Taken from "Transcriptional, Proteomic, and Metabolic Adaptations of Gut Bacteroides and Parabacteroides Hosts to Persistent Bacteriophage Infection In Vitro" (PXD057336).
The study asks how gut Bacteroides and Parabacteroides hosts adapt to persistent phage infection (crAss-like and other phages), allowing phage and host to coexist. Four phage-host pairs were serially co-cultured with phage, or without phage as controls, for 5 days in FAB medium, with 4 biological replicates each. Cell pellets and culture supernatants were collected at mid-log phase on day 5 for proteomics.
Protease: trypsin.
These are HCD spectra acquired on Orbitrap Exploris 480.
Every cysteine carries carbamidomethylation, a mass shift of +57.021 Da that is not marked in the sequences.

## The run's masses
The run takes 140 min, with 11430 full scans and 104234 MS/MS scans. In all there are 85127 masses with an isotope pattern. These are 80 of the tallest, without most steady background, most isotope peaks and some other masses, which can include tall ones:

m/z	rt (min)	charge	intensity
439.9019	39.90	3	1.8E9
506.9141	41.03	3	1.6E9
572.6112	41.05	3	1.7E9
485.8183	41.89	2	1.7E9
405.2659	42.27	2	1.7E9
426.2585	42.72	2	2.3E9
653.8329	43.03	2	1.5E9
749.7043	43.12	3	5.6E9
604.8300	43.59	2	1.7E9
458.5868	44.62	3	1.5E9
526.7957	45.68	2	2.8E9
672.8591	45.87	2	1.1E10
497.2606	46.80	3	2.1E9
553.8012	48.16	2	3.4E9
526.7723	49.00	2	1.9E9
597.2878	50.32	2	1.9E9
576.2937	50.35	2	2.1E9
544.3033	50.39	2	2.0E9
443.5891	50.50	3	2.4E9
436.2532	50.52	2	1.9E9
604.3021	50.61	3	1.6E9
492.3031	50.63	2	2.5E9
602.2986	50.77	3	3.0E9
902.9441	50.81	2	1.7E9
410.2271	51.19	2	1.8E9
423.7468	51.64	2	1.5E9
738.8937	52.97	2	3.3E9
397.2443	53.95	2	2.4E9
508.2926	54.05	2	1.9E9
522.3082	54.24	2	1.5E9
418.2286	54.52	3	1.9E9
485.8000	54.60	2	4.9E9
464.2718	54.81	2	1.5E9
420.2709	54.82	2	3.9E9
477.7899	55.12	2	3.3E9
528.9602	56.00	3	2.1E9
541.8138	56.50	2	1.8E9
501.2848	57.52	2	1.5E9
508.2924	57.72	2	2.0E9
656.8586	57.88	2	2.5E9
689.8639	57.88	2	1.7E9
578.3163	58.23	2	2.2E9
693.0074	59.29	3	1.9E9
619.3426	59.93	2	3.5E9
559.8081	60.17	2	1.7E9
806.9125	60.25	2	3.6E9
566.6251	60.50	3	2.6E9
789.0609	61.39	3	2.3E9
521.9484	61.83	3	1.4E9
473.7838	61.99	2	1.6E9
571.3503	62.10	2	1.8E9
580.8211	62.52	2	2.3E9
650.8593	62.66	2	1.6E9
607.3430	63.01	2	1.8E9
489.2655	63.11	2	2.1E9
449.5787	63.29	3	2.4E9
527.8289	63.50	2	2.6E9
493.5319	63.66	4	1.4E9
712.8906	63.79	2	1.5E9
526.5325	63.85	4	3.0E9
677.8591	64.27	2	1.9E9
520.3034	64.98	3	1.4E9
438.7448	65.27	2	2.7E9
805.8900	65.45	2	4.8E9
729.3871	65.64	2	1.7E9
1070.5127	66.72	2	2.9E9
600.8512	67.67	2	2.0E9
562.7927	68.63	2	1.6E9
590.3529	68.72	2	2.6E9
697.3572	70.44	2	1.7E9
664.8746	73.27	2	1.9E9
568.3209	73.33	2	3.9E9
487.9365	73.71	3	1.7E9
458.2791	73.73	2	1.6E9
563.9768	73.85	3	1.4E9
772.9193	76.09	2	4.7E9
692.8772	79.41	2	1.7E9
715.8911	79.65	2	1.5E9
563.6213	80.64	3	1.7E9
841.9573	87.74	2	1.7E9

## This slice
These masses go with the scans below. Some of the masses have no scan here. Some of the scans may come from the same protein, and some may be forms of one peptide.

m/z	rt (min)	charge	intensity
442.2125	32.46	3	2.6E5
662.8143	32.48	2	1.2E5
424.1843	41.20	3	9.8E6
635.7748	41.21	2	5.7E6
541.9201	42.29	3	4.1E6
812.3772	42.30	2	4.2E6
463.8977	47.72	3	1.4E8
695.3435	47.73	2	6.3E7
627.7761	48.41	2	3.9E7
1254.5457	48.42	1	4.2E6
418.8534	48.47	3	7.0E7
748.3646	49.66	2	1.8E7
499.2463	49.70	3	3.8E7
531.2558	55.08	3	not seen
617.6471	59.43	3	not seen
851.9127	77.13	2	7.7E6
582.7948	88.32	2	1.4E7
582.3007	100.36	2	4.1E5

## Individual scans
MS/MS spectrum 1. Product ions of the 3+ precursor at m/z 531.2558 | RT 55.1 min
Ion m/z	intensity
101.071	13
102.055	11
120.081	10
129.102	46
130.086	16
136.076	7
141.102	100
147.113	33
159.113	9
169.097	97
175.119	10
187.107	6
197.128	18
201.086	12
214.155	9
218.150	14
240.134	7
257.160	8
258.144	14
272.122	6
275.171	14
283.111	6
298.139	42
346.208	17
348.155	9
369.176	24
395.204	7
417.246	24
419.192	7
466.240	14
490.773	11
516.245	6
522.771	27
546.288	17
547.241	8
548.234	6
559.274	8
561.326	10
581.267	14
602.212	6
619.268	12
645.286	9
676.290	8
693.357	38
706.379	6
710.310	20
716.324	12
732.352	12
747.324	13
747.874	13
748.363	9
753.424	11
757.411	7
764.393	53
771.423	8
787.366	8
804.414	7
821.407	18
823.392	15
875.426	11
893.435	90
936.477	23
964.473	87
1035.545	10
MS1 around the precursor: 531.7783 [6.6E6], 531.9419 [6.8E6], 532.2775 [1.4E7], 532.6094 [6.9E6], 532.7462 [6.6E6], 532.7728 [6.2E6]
Assignment: AMREMILAEDAEGR (prob. 0.90)
Labelled peaks:
102.055	imm. E
175.119	y1
547.241	y5
619.268	b5
676.290	y6
732.352	b6
747.324	y7
Further peaks fit a co-eluting peptide: VSEDKVLIEDAGYR/3 at m/z 531.94, with b2 187.107, y3 395.204, y4 466.240, b5 559.274, y5 581.267, y6 710.310, b7 771.423, y7 823.392, y8 936.477, y9 1035.545

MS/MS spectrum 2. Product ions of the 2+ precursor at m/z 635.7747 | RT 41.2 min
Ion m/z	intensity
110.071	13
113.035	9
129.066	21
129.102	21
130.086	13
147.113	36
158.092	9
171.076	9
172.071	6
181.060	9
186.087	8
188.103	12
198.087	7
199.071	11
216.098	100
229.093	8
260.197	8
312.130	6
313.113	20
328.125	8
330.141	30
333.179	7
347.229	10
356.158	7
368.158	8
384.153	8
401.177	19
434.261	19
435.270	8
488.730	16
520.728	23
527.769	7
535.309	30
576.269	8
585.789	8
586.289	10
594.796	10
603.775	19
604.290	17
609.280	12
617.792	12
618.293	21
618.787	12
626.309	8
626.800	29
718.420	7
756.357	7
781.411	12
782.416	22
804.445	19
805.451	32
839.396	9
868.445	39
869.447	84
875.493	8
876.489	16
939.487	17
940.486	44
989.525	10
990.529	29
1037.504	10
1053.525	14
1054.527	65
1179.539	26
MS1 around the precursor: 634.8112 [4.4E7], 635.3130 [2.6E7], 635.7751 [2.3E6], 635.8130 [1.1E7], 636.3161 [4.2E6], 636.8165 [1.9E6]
Assignment: TEHM(+15.99)FFEGEK (prob. 0.90)
Labelled peaks:
110.071	imm. H
129.102	y1-H2O
130.086	y1-NH3
147.113	y1
333.179	y3
368.158	b3
488.730	y8-CH4SO²⁺
520.728	y8²⁺
603.775	parent-CH4SO²⁺
609.280	y5
756.357	y6
839.396	y7-CH4SO
Further peaks fit a co-eluting peptide: TNNASM(+15.99)VTSSLK/2 at m/z 634.81, with b2 216.098, y2 260.197, b3 330.141, y3 347.229, b4 401.177, y4 434.261, y5 535.309, y7 781.411, y8 868.445, y9 939.487, y10 1053.525

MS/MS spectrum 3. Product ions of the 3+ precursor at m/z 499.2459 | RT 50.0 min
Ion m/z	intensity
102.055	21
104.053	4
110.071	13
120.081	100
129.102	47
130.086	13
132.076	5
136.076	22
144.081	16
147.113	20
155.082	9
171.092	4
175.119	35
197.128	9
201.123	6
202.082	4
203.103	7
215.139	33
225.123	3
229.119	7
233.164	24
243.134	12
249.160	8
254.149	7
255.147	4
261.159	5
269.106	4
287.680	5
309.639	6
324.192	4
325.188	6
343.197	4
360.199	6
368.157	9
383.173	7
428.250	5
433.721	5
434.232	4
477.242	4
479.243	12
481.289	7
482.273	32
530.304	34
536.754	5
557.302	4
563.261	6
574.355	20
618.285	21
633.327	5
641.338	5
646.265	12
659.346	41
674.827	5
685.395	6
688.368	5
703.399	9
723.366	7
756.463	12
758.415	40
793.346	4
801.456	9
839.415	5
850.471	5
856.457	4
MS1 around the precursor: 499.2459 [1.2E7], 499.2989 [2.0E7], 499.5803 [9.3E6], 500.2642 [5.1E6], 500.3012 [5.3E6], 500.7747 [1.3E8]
Against scan 2, the neutral mass is about 225.18 Da heavier. Shared peaks include that scan's b3 and y1. Moved by the same mass, divided by the ion's charge: scan 2's y8²⁺ to 633.327 (y10²⁺ here).
Assignment: TEHMFFEGEKIK (prob. 0.99)
Labelled peaks:
102.055	imm. E
104.053	imm. M
110.071	imm. H
120.081	imm. F
129.102	y1-H2O
130.086	y1-NH3
147.113	y1
203.103	a2
287.680	y5²⁺
343.197	y6-H2O²⁺
368.157	b3
428.250	internal GEKI
574.355	y5
633.327	y10²⁺
646.265	b5
703.399	y6
850.471	y7

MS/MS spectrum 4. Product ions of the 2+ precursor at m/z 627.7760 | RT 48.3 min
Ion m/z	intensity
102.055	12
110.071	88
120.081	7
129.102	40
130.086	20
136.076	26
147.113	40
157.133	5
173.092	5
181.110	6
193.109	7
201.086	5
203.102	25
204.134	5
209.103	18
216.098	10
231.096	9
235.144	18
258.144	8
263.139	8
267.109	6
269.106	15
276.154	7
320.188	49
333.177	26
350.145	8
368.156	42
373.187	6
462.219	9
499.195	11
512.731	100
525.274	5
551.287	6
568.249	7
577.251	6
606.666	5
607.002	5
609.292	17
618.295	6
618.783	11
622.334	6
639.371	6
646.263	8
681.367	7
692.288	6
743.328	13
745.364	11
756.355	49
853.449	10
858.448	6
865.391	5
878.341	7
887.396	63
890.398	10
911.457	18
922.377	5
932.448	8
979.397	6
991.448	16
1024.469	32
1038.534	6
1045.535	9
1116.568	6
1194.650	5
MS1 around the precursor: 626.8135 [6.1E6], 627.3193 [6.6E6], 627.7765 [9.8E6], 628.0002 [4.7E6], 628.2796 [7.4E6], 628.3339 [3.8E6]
Compared with scan 2, this peptide measures about 16.00 Da lighter. Shared peaks include that scan's b3, y1, y3, y5 and y6. Shifted by that mass, divided by the ion's charge: scan 2's y8²⁺ to 512.731.
Assignment: TEHMFFEGEK (prob. 0.99)
Labelled peaks:
102.055	imm. E
110.071	imm. H
120.081	imm. F
129.102	y1-H2O
130.086	y1-NH3
147.113	y1
203.102	a2
231.096	b2
258.144	y2-H2O
267.109	internal EH
269.106	internal HM
276.154	y2
333.177	y3
350.145	b3-H2O
368.156	b3
462.219	y4
499.195	b4
512.731	y8²⁺
568.249	y9-H2O²⁺
577.251	y9²⁺
609.292	y5
646.263	b5
756.355	y6
887.396	y7
922.377	b7
979.397	b8
Further peaks fit a co-eluting peptide: AENERPTLIIGHTVM(+15.99)GK/3 at m/z 628.00, with b2 201.086, y2 204.134, y5 551.287, y7 745.364, y8 858.448, b8 911.457, b11 1194.650

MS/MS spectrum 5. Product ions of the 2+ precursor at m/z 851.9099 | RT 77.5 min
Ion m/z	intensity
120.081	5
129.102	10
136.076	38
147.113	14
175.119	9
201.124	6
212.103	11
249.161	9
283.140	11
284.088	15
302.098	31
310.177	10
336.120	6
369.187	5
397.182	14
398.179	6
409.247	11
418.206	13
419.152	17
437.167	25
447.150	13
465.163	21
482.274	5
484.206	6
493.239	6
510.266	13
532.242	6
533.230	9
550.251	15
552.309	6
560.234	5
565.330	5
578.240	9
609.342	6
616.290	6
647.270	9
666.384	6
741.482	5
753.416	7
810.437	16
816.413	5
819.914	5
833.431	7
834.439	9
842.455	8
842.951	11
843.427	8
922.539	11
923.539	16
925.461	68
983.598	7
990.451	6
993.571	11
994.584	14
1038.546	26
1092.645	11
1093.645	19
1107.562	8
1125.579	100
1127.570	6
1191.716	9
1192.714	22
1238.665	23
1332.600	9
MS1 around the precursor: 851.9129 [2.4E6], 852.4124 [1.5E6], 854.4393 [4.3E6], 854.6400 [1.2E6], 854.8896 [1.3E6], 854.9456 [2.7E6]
Assignment: EGDYISLN(+0.98)GSTGVVYK (prob. 0.99)
Labelled peaks:
129.102	y1-H2O
136.076	imm. Y
147.113	y1
201.124	internal IS
284.088	b3-H2O
302.098	b3
310.177	y2
336.120	internal GDY
409.247	y3
437.167	a4
447.150	b4-H2O
465.163	b4
550.251	a5
560.234	b5-H2O
565.330	y5
578.240	b5
647.270	b6-H2O
666.384	y6
753.416	y7
810.437	y8
925.461	y9
1038.546	y10
1107.562	y11-H2O
1125.579	y11
1238.665	y12

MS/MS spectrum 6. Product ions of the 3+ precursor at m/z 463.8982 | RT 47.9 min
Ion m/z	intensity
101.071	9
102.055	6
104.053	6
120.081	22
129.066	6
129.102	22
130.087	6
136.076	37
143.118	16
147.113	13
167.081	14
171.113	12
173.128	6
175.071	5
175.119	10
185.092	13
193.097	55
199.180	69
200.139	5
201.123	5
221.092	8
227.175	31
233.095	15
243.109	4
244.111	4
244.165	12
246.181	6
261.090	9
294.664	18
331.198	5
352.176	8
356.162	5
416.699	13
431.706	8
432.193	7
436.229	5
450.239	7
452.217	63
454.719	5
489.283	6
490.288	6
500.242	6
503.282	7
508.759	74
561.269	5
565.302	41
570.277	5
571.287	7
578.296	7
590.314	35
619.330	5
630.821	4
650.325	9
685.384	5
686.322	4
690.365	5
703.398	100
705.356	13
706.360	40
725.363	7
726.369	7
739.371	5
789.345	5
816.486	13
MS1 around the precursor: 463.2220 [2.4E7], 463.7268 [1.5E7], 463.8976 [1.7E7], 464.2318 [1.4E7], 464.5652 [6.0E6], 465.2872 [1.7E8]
Assignment: EMILAEDAEGRR (prob. 0.99)
Labelled peaks:
102.055	a1
104.053	imm. M
175.119	y1
233.095	a2
261.090	b2
294.664	y5²⁺
352.176	y6²⁺
356.162	b3-H2O
416.699	y7²⁺
452.217	y8²⁺
500.242	y9-NH3²⁺
508.759	y9²⁺
565.302	y10²⁺
630.821	y11²⁺
686.322	y6-NH3

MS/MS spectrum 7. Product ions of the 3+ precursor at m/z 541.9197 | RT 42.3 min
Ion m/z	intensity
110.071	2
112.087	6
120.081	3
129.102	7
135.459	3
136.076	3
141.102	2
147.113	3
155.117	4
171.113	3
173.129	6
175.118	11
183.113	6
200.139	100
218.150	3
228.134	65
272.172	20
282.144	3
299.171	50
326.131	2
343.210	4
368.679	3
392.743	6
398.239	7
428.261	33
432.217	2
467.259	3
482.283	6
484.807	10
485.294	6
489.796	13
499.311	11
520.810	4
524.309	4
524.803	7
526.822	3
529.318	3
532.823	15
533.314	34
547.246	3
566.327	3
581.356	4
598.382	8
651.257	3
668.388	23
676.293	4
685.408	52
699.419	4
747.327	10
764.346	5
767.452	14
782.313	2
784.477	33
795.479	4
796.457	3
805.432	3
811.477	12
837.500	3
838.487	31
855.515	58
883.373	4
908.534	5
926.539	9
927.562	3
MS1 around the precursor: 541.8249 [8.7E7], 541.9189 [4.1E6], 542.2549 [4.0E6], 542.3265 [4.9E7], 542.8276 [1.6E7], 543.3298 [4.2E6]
Against scan 1, the neutral mass is about 31.99 Da heavier. Shared peaks include scan 1's y1, y5, y6 and y7. Moved by the same mass: scan 1's b5 to 651.257, b6 to 764.346.
Assignment: AM(+15.99)REM(+15.99)ILAEDAEGR (prob. 0.90)
Labelled peaks:
112.087	imm. R-NH3
175.118	y1
326.131	b5²⁺
432.217	y4
547.246	y5
651.257	b5
676.293	y6
747.327	y7
764.346	b6
Further peaks fit a co-eluting peptide: NIAVSVARPR/2 at m/z 541.82, with b2 228.134, y2 272.172, b3 299.171, b4 398.239, y4 499.311, y6 685.408, y7 784.477, b8 811.477, y8 855.515, b9 908.534

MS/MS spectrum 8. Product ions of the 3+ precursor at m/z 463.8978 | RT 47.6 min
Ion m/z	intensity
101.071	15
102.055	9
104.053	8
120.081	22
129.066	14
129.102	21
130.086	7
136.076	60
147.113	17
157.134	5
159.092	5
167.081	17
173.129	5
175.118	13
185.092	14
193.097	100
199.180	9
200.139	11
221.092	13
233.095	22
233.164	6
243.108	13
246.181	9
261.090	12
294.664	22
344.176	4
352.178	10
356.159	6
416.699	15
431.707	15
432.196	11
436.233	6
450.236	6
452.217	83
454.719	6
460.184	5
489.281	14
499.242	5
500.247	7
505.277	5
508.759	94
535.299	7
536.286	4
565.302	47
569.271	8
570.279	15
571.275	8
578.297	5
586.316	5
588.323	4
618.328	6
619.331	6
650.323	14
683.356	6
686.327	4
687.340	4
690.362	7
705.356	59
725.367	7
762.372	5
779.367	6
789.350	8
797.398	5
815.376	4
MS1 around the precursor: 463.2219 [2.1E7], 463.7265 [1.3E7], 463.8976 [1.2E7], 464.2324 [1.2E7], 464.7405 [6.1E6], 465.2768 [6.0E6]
The same precursor as scan 6 and at about the same time. Shared peaks include scan 6's b2, y1, y5²⁺, y6²⁺, y7²⁺, y8²⁺, y9²⁺ and y10²⁺.
Assignment: EMILAEDAEGRR (prob. 0.99)
Labelled peaks:
102.055	a1
104.053	imm. M
175.118	y1
233.095	a2
261.090	b2
294.664	y5²⁺
352.178	y6²⁺
356.159	b3-H2O
416.699	y7²⁺
452.217	y8²⁺
500.247	y9-NH3²⁺
508.759	y9²⁺
565.302	y10²⁺
588.323	y5
686.327	y6-NH3
687.340	b6
Further peaks fit a co-eluting peptide: M(+15.99)EDVNFR/2 at m/z 463.71, with y3 436.233, y4 535.299, y5 650.323, y6 779.367

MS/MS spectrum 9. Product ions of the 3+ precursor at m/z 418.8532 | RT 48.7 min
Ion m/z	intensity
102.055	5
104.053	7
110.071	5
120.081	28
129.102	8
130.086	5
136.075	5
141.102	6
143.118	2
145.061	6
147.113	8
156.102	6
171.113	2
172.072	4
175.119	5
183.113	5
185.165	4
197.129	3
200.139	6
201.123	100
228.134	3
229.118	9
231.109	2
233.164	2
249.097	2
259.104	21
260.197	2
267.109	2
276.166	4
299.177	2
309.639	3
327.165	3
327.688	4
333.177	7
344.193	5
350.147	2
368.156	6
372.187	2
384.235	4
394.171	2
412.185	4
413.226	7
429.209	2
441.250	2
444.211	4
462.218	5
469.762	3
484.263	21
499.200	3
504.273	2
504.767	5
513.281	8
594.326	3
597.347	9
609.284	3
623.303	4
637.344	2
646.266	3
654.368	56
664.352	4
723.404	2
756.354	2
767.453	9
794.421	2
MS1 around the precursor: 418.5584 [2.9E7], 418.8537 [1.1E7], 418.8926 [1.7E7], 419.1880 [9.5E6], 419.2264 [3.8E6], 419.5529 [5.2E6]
Same neutral mass as scan 4, in a different charge state and at about the same time. The peaks in common include scan 4's b3, b4, b5, y1, y3, y4, y5 and y6.
Assignment: TEHMFFEGEK (prob. 0.99)
Labelled peaks:
102.055	imm. E
104.053	imm. M
110.071	imm. H
120.081	imm. F
129.102	y1-H2O
130.086	y1-NH3
147.113	y1
333.177	y3
350.147	b3-H2O
368.156	b3
444.211	y4-H2O
462.218	y4
499.200	b4
609.284	y5
646.266	b5
756.354	y6

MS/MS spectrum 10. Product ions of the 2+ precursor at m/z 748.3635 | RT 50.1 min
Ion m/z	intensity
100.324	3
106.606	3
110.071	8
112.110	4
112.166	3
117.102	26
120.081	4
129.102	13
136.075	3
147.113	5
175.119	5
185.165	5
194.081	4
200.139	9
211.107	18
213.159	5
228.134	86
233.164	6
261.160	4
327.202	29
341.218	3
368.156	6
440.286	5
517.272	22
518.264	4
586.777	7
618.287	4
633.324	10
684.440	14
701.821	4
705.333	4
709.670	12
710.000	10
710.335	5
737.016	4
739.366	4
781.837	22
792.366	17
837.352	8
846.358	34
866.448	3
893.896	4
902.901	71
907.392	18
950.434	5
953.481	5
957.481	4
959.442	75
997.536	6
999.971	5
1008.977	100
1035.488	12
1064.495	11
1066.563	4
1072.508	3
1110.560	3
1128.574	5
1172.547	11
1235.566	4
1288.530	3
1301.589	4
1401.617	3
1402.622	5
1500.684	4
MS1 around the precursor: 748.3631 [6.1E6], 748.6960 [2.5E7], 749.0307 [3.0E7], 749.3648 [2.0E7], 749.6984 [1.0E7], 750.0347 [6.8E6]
The same neutral mass as scan 3, in a different charge state and at about the same time. Shared peaks include that scan's b3, y1 and y10²⁺.
Assignment: TEHMFFEGEKIK (prob. 0.80)
Labelled peaks:
110.071	imm. H
120.081	imm. F
129.102	y1-H2O
147.113	y1
368.156	b3
633.324	y10²⁺
739.366	parent-H2O²⁺
997.536	y8
1110.560	y9-H2O
1128.574	y9
Further peaks fit a co-eluting peptide: VQVILECTEHKDSGMPGTSR/3 at m/z 748.70, with y1 175.119, b2 228.134, b3 327.202, b4 440.286, y5 517.272, y7 705.333, y8 792.366, y9 907.392, y10 1035.488, y11 1172.547, y12 1301.589

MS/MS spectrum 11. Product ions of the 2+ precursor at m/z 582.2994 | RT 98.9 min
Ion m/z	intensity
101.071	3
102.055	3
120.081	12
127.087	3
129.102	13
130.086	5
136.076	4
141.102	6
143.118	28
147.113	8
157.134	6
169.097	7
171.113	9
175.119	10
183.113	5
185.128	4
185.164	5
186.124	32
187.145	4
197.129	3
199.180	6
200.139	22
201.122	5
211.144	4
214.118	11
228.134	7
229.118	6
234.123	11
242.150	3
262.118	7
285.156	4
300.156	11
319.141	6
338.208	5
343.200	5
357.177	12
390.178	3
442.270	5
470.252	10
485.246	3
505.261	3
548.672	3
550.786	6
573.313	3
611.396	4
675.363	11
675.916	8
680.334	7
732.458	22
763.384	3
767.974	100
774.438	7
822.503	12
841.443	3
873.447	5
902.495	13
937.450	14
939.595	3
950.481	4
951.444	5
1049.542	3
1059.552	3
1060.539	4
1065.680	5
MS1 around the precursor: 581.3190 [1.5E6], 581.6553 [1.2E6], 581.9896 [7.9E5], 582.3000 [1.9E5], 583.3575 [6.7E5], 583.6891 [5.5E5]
Assignment: NFGAVGIGLCR (prob. 0.90)
Labelled peaks:
120.081	imm. F
175.119	y1
234.123	a2
262.118	b2
319.141	b3
390.178	b4
505.261	y4
675.363	y6
774.438	y7
902.495	y9
1049.542	y10

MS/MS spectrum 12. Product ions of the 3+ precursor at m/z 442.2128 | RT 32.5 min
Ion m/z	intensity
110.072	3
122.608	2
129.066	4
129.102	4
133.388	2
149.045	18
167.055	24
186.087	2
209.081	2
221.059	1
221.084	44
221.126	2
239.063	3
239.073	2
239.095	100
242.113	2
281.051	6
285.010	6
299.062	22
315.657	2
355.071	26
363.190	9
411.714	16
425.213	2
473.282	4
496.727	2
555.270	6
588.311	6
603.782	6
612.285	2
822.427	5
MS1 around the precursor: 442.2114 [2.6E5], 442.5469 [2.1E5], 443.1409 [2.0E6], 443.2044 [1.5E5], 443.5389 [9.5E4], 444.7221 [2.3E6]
Assignment: TNADTPHDAGVAR (prob. 0.99)
Labelled peaks:
110.072	imm. H
363.190	y7²⁺
411.714	y8²⁺
473.282	y5
555.270	y11²⁺
588.311	y6
603.782	y12-NH3²⁺
612.285	y12²⁺
822.427	y8

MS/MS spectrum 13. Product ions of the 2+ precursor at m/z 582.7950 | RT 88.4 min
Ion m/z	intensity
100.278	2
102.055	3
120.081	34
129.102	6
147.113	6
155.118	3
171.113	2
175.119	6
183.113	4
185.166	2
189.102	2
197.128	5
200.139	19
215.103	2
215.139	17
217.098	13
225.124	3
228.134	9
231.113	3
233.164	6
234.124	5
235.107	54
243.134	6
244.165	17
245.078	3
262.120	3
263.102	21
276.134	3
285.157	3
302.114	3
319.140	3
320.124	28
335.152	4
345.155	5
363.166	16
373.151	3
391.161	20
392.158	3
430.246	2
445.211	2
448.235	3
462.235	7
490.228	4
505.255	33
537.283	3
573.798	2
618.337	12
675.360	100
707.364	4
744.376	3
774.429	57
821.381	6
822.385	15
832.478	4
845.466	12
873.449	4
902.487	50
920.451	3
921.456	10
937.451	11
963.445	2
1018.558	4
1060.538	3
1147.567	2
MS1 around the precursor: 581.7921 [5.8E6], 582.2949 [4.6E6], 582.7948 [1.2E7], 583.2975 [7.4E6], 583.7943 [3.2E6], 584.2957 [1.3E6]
Assignment: DFGAVGIGLCR (prob. 0.99)
Labelled peaks:
120.081	imm. F
171.113	internal AV
175.119	y1
228.134	internal GAV
235.107	a2
263.102	b2
276.134	internal FGA
285.157	internal GAVG
302.114	b3-H2O
320.124	b3
335.152	y2
363.166	a4
373.151	b4-H2O
391.161	b4
448.235	y3
462.235	a5
490.228	b5
505.255	y4
618.337	y5
675.360	y6
774.429	y7
845.466	y8
902.487	y9

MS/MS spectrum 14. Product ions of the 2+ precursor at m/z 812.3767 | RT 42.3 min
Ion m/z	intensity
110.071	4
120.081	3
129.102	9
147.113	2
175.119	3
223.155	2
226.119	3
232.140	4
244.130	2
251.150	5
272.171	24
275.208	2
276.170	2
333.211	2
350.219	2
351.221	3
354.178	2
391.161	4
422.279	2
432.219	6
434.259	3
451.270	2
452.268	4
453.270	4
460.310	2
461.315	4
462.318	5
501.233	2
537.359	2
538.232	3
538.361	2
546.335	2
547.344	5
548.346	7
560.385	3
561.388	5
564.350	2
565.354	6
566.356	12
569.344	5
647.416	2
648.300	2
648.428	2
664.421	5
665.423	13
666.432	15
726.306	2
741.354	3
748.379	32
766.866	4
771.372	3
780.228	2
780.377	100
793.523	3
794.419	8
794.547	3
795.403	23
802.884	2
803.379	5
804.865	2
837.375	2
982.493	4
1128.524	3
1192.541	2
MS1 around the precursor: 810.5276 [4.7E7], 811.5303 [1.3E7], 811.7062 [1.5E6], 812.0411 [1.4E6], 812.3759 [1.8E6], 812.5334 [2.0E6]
Assignment: AM(+15.99)REM(+15.99)ILAEDAEGR (prob. 0.60)
Labelled peaks:
175.119	y1
232.140	y2
432.219	y4
780.377	parent-CH4SO²⁺
803.379	parent-H2O²⁺
1192.541	b10
Further peaks fit a co-eluting peptide: SGVEQKPQQPQNQM(+15.99)SFSEDPR/3 at m/z 811.71, with b3 244.130, y2 272.171, b5 501.233, y7 837.375, b9 982.493

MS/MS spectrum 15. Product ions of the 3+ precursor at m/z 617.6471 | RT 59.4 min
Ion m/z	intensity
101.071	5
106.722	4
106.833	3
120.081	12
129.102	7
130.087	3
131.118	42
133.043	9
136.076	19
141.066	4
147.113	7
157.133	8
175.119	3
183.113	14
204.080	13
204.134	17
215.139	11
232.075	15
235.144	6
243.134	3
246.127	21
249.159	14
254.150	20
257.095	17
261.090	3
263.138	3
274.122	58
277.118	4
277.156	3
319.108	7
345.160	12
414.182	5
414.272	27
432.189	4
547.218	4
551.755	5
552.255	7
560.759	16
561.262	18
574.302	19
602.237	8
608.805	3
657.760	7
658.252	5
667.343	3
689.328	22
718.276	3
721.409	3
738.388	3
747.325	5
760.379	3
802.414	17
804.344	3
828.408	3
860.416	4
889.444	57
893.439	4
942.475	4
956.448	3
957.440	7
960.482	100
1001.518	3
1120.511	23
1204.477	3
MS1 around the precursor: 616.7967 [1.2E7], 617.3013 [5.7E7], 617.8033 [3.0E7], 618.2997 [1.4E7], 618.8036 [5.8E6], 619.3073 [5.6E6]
Assignment: unknown

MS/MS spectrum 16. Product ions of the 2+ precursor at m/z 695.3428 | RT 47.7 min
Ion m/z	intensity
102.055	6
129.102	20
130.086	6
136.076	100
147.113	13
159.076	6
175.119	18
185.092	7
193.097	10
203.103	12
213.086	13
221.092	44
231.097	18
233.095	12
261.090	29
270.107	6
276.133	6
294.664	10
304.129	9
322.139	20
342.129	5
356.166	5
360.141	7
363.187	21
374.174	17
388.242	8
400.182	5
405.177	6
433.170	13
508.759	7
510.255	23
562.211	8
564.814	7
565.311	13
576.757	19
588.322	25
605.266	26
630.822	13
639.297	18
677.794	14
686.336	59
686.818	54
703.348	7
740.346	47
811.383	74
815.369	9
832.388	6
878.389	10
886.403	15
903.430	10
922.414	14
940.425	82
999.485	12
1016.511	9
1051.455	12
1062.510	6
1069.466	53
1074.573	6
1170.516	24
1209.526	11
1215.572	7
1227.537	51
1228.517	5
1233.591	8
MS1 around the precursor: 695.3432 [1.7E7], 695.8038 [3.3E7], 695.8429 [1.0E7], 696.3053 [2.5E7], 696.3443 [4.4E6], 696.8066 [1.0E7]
Same neutral mass as scan 8, at another charge and at about the same time. Recurring here: scan 8's b2, y1, y5 and y9²⁺.
Assignment: EMILAEDAEGRR (prob. 0.99)
Labelled peaks:
102.055	a1
175.119	y1
233.095	a2
261.090	b2
356.166	b3-H2O
374.174	b3
388.242	y3
508.759	y9²⁺
588.322	y5
630.822	y11²⁺
686.336	parent-H2O²⁺
703.348	y6
815.369	y7-NH3
832.388	y7
886.403	y8-NH3
903.430	y8
999.485	y9-NH3
1016.511	y9
1215.572	b11
Further peaks fit a co-eluting peptide: YGTEEATEFSEK/2 at m/z 695.80, with y1 147.113, b2 221.092, b3 322.139, y3 363.187, y4 510.255, y5 639.297, y6 740.346, y7 811.383, y8 940.425, y9 1069.466, y10 1170.516, y11 1227.537

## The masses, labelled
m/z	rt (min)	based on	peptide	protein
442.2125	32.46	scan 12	TNADTPHDAGVAR	Pyruvate, phosphate dikinase (A0A412PJ88)
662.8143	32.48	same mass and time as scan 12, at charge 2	TNADTPHDAGVAR	Pyruvate, phosphate dikinase (A0A412PJ88)
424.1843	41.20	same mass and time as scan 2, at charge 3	TEHM(+15.99)FFEGEK	Pyruvate, phosphate dikinase (A0A412PJ88)
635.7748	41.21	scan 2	TEHM(+15.99)FFEGEK	Pyruvate, phosphate dikinase (A0A412PJ88)
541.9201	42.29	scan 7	AM(+15.99)REM(+15.99)ILAEDAEGR	Pyruvate, phosphate dikinase (A0A412PJ88)
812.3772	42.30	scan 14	AM(+15.99)REM(+15.99)ILAEDAEGR (uncertain)	Pyruvate, phosphate dikinase (A0A412PJ88), if the peptide is right
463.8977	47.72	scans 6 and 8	EMILAEDAEGRR	Pyruvate, phosphate dikinase (A0A412PJ88)
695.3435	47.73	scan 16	EMILAEDAEGRR	Pyruvate, phosphate dikinase (A0A412PJ88)
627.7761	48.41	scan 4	TEHMFFEGEK	Pyruvate, phosphate dikinase (A0A412PJ88)
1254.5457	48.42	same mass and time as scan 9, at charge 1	TEHMFFEGEK	Pyruvate, phosphate dikinase (A0A412PJ88)
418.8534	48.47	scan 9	TEHMFFEGEK	Pyruvate, phosphate dikinase (A0A412PJ88)
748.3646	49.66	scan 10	TEHMFFEGEKIK (uncertain)	Pyruvate, phosphate dikinase (A0A412PJ88), if the peptide is right
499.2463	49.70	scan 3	TEHMFFEGEKIK	Pyruvate, phosphate dikinase (A0A412PJ88)
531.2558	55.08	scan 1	AMREMILAEDAEGR	Pyruvate, phosphate dikinase (A0A412PJ88)
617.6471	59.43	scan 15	unknown	-
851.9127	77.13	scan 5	EGDYISLN(+0.98)GSTGVVYK	Pyruvate, phosphate dikinase (A0A412PJ88)
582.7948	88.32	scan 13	DFGAVGIGLCR	Pyruvate, phosphate dikinase (A0A412PJ88) (or a close relative)
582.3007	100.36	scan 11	NFGAVGIGLCR	Pyruvate, phosphate dikinase (A0A412PJ88)

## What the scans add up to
- Scans 1, 2, 3, 4, 5, 6, 7, 8, 9, 11, 12, 13 and 16: 8 peptides of Pyruvate, phosphate dikinase (DWX27_00465, A0A412PJ88, Bacteroides intestinalis). These scans cover residues 526-541 and 572-622 of its 908 residues. 1 of the peptides could also come from a close relative. Scans 10 and 14 may belong here too.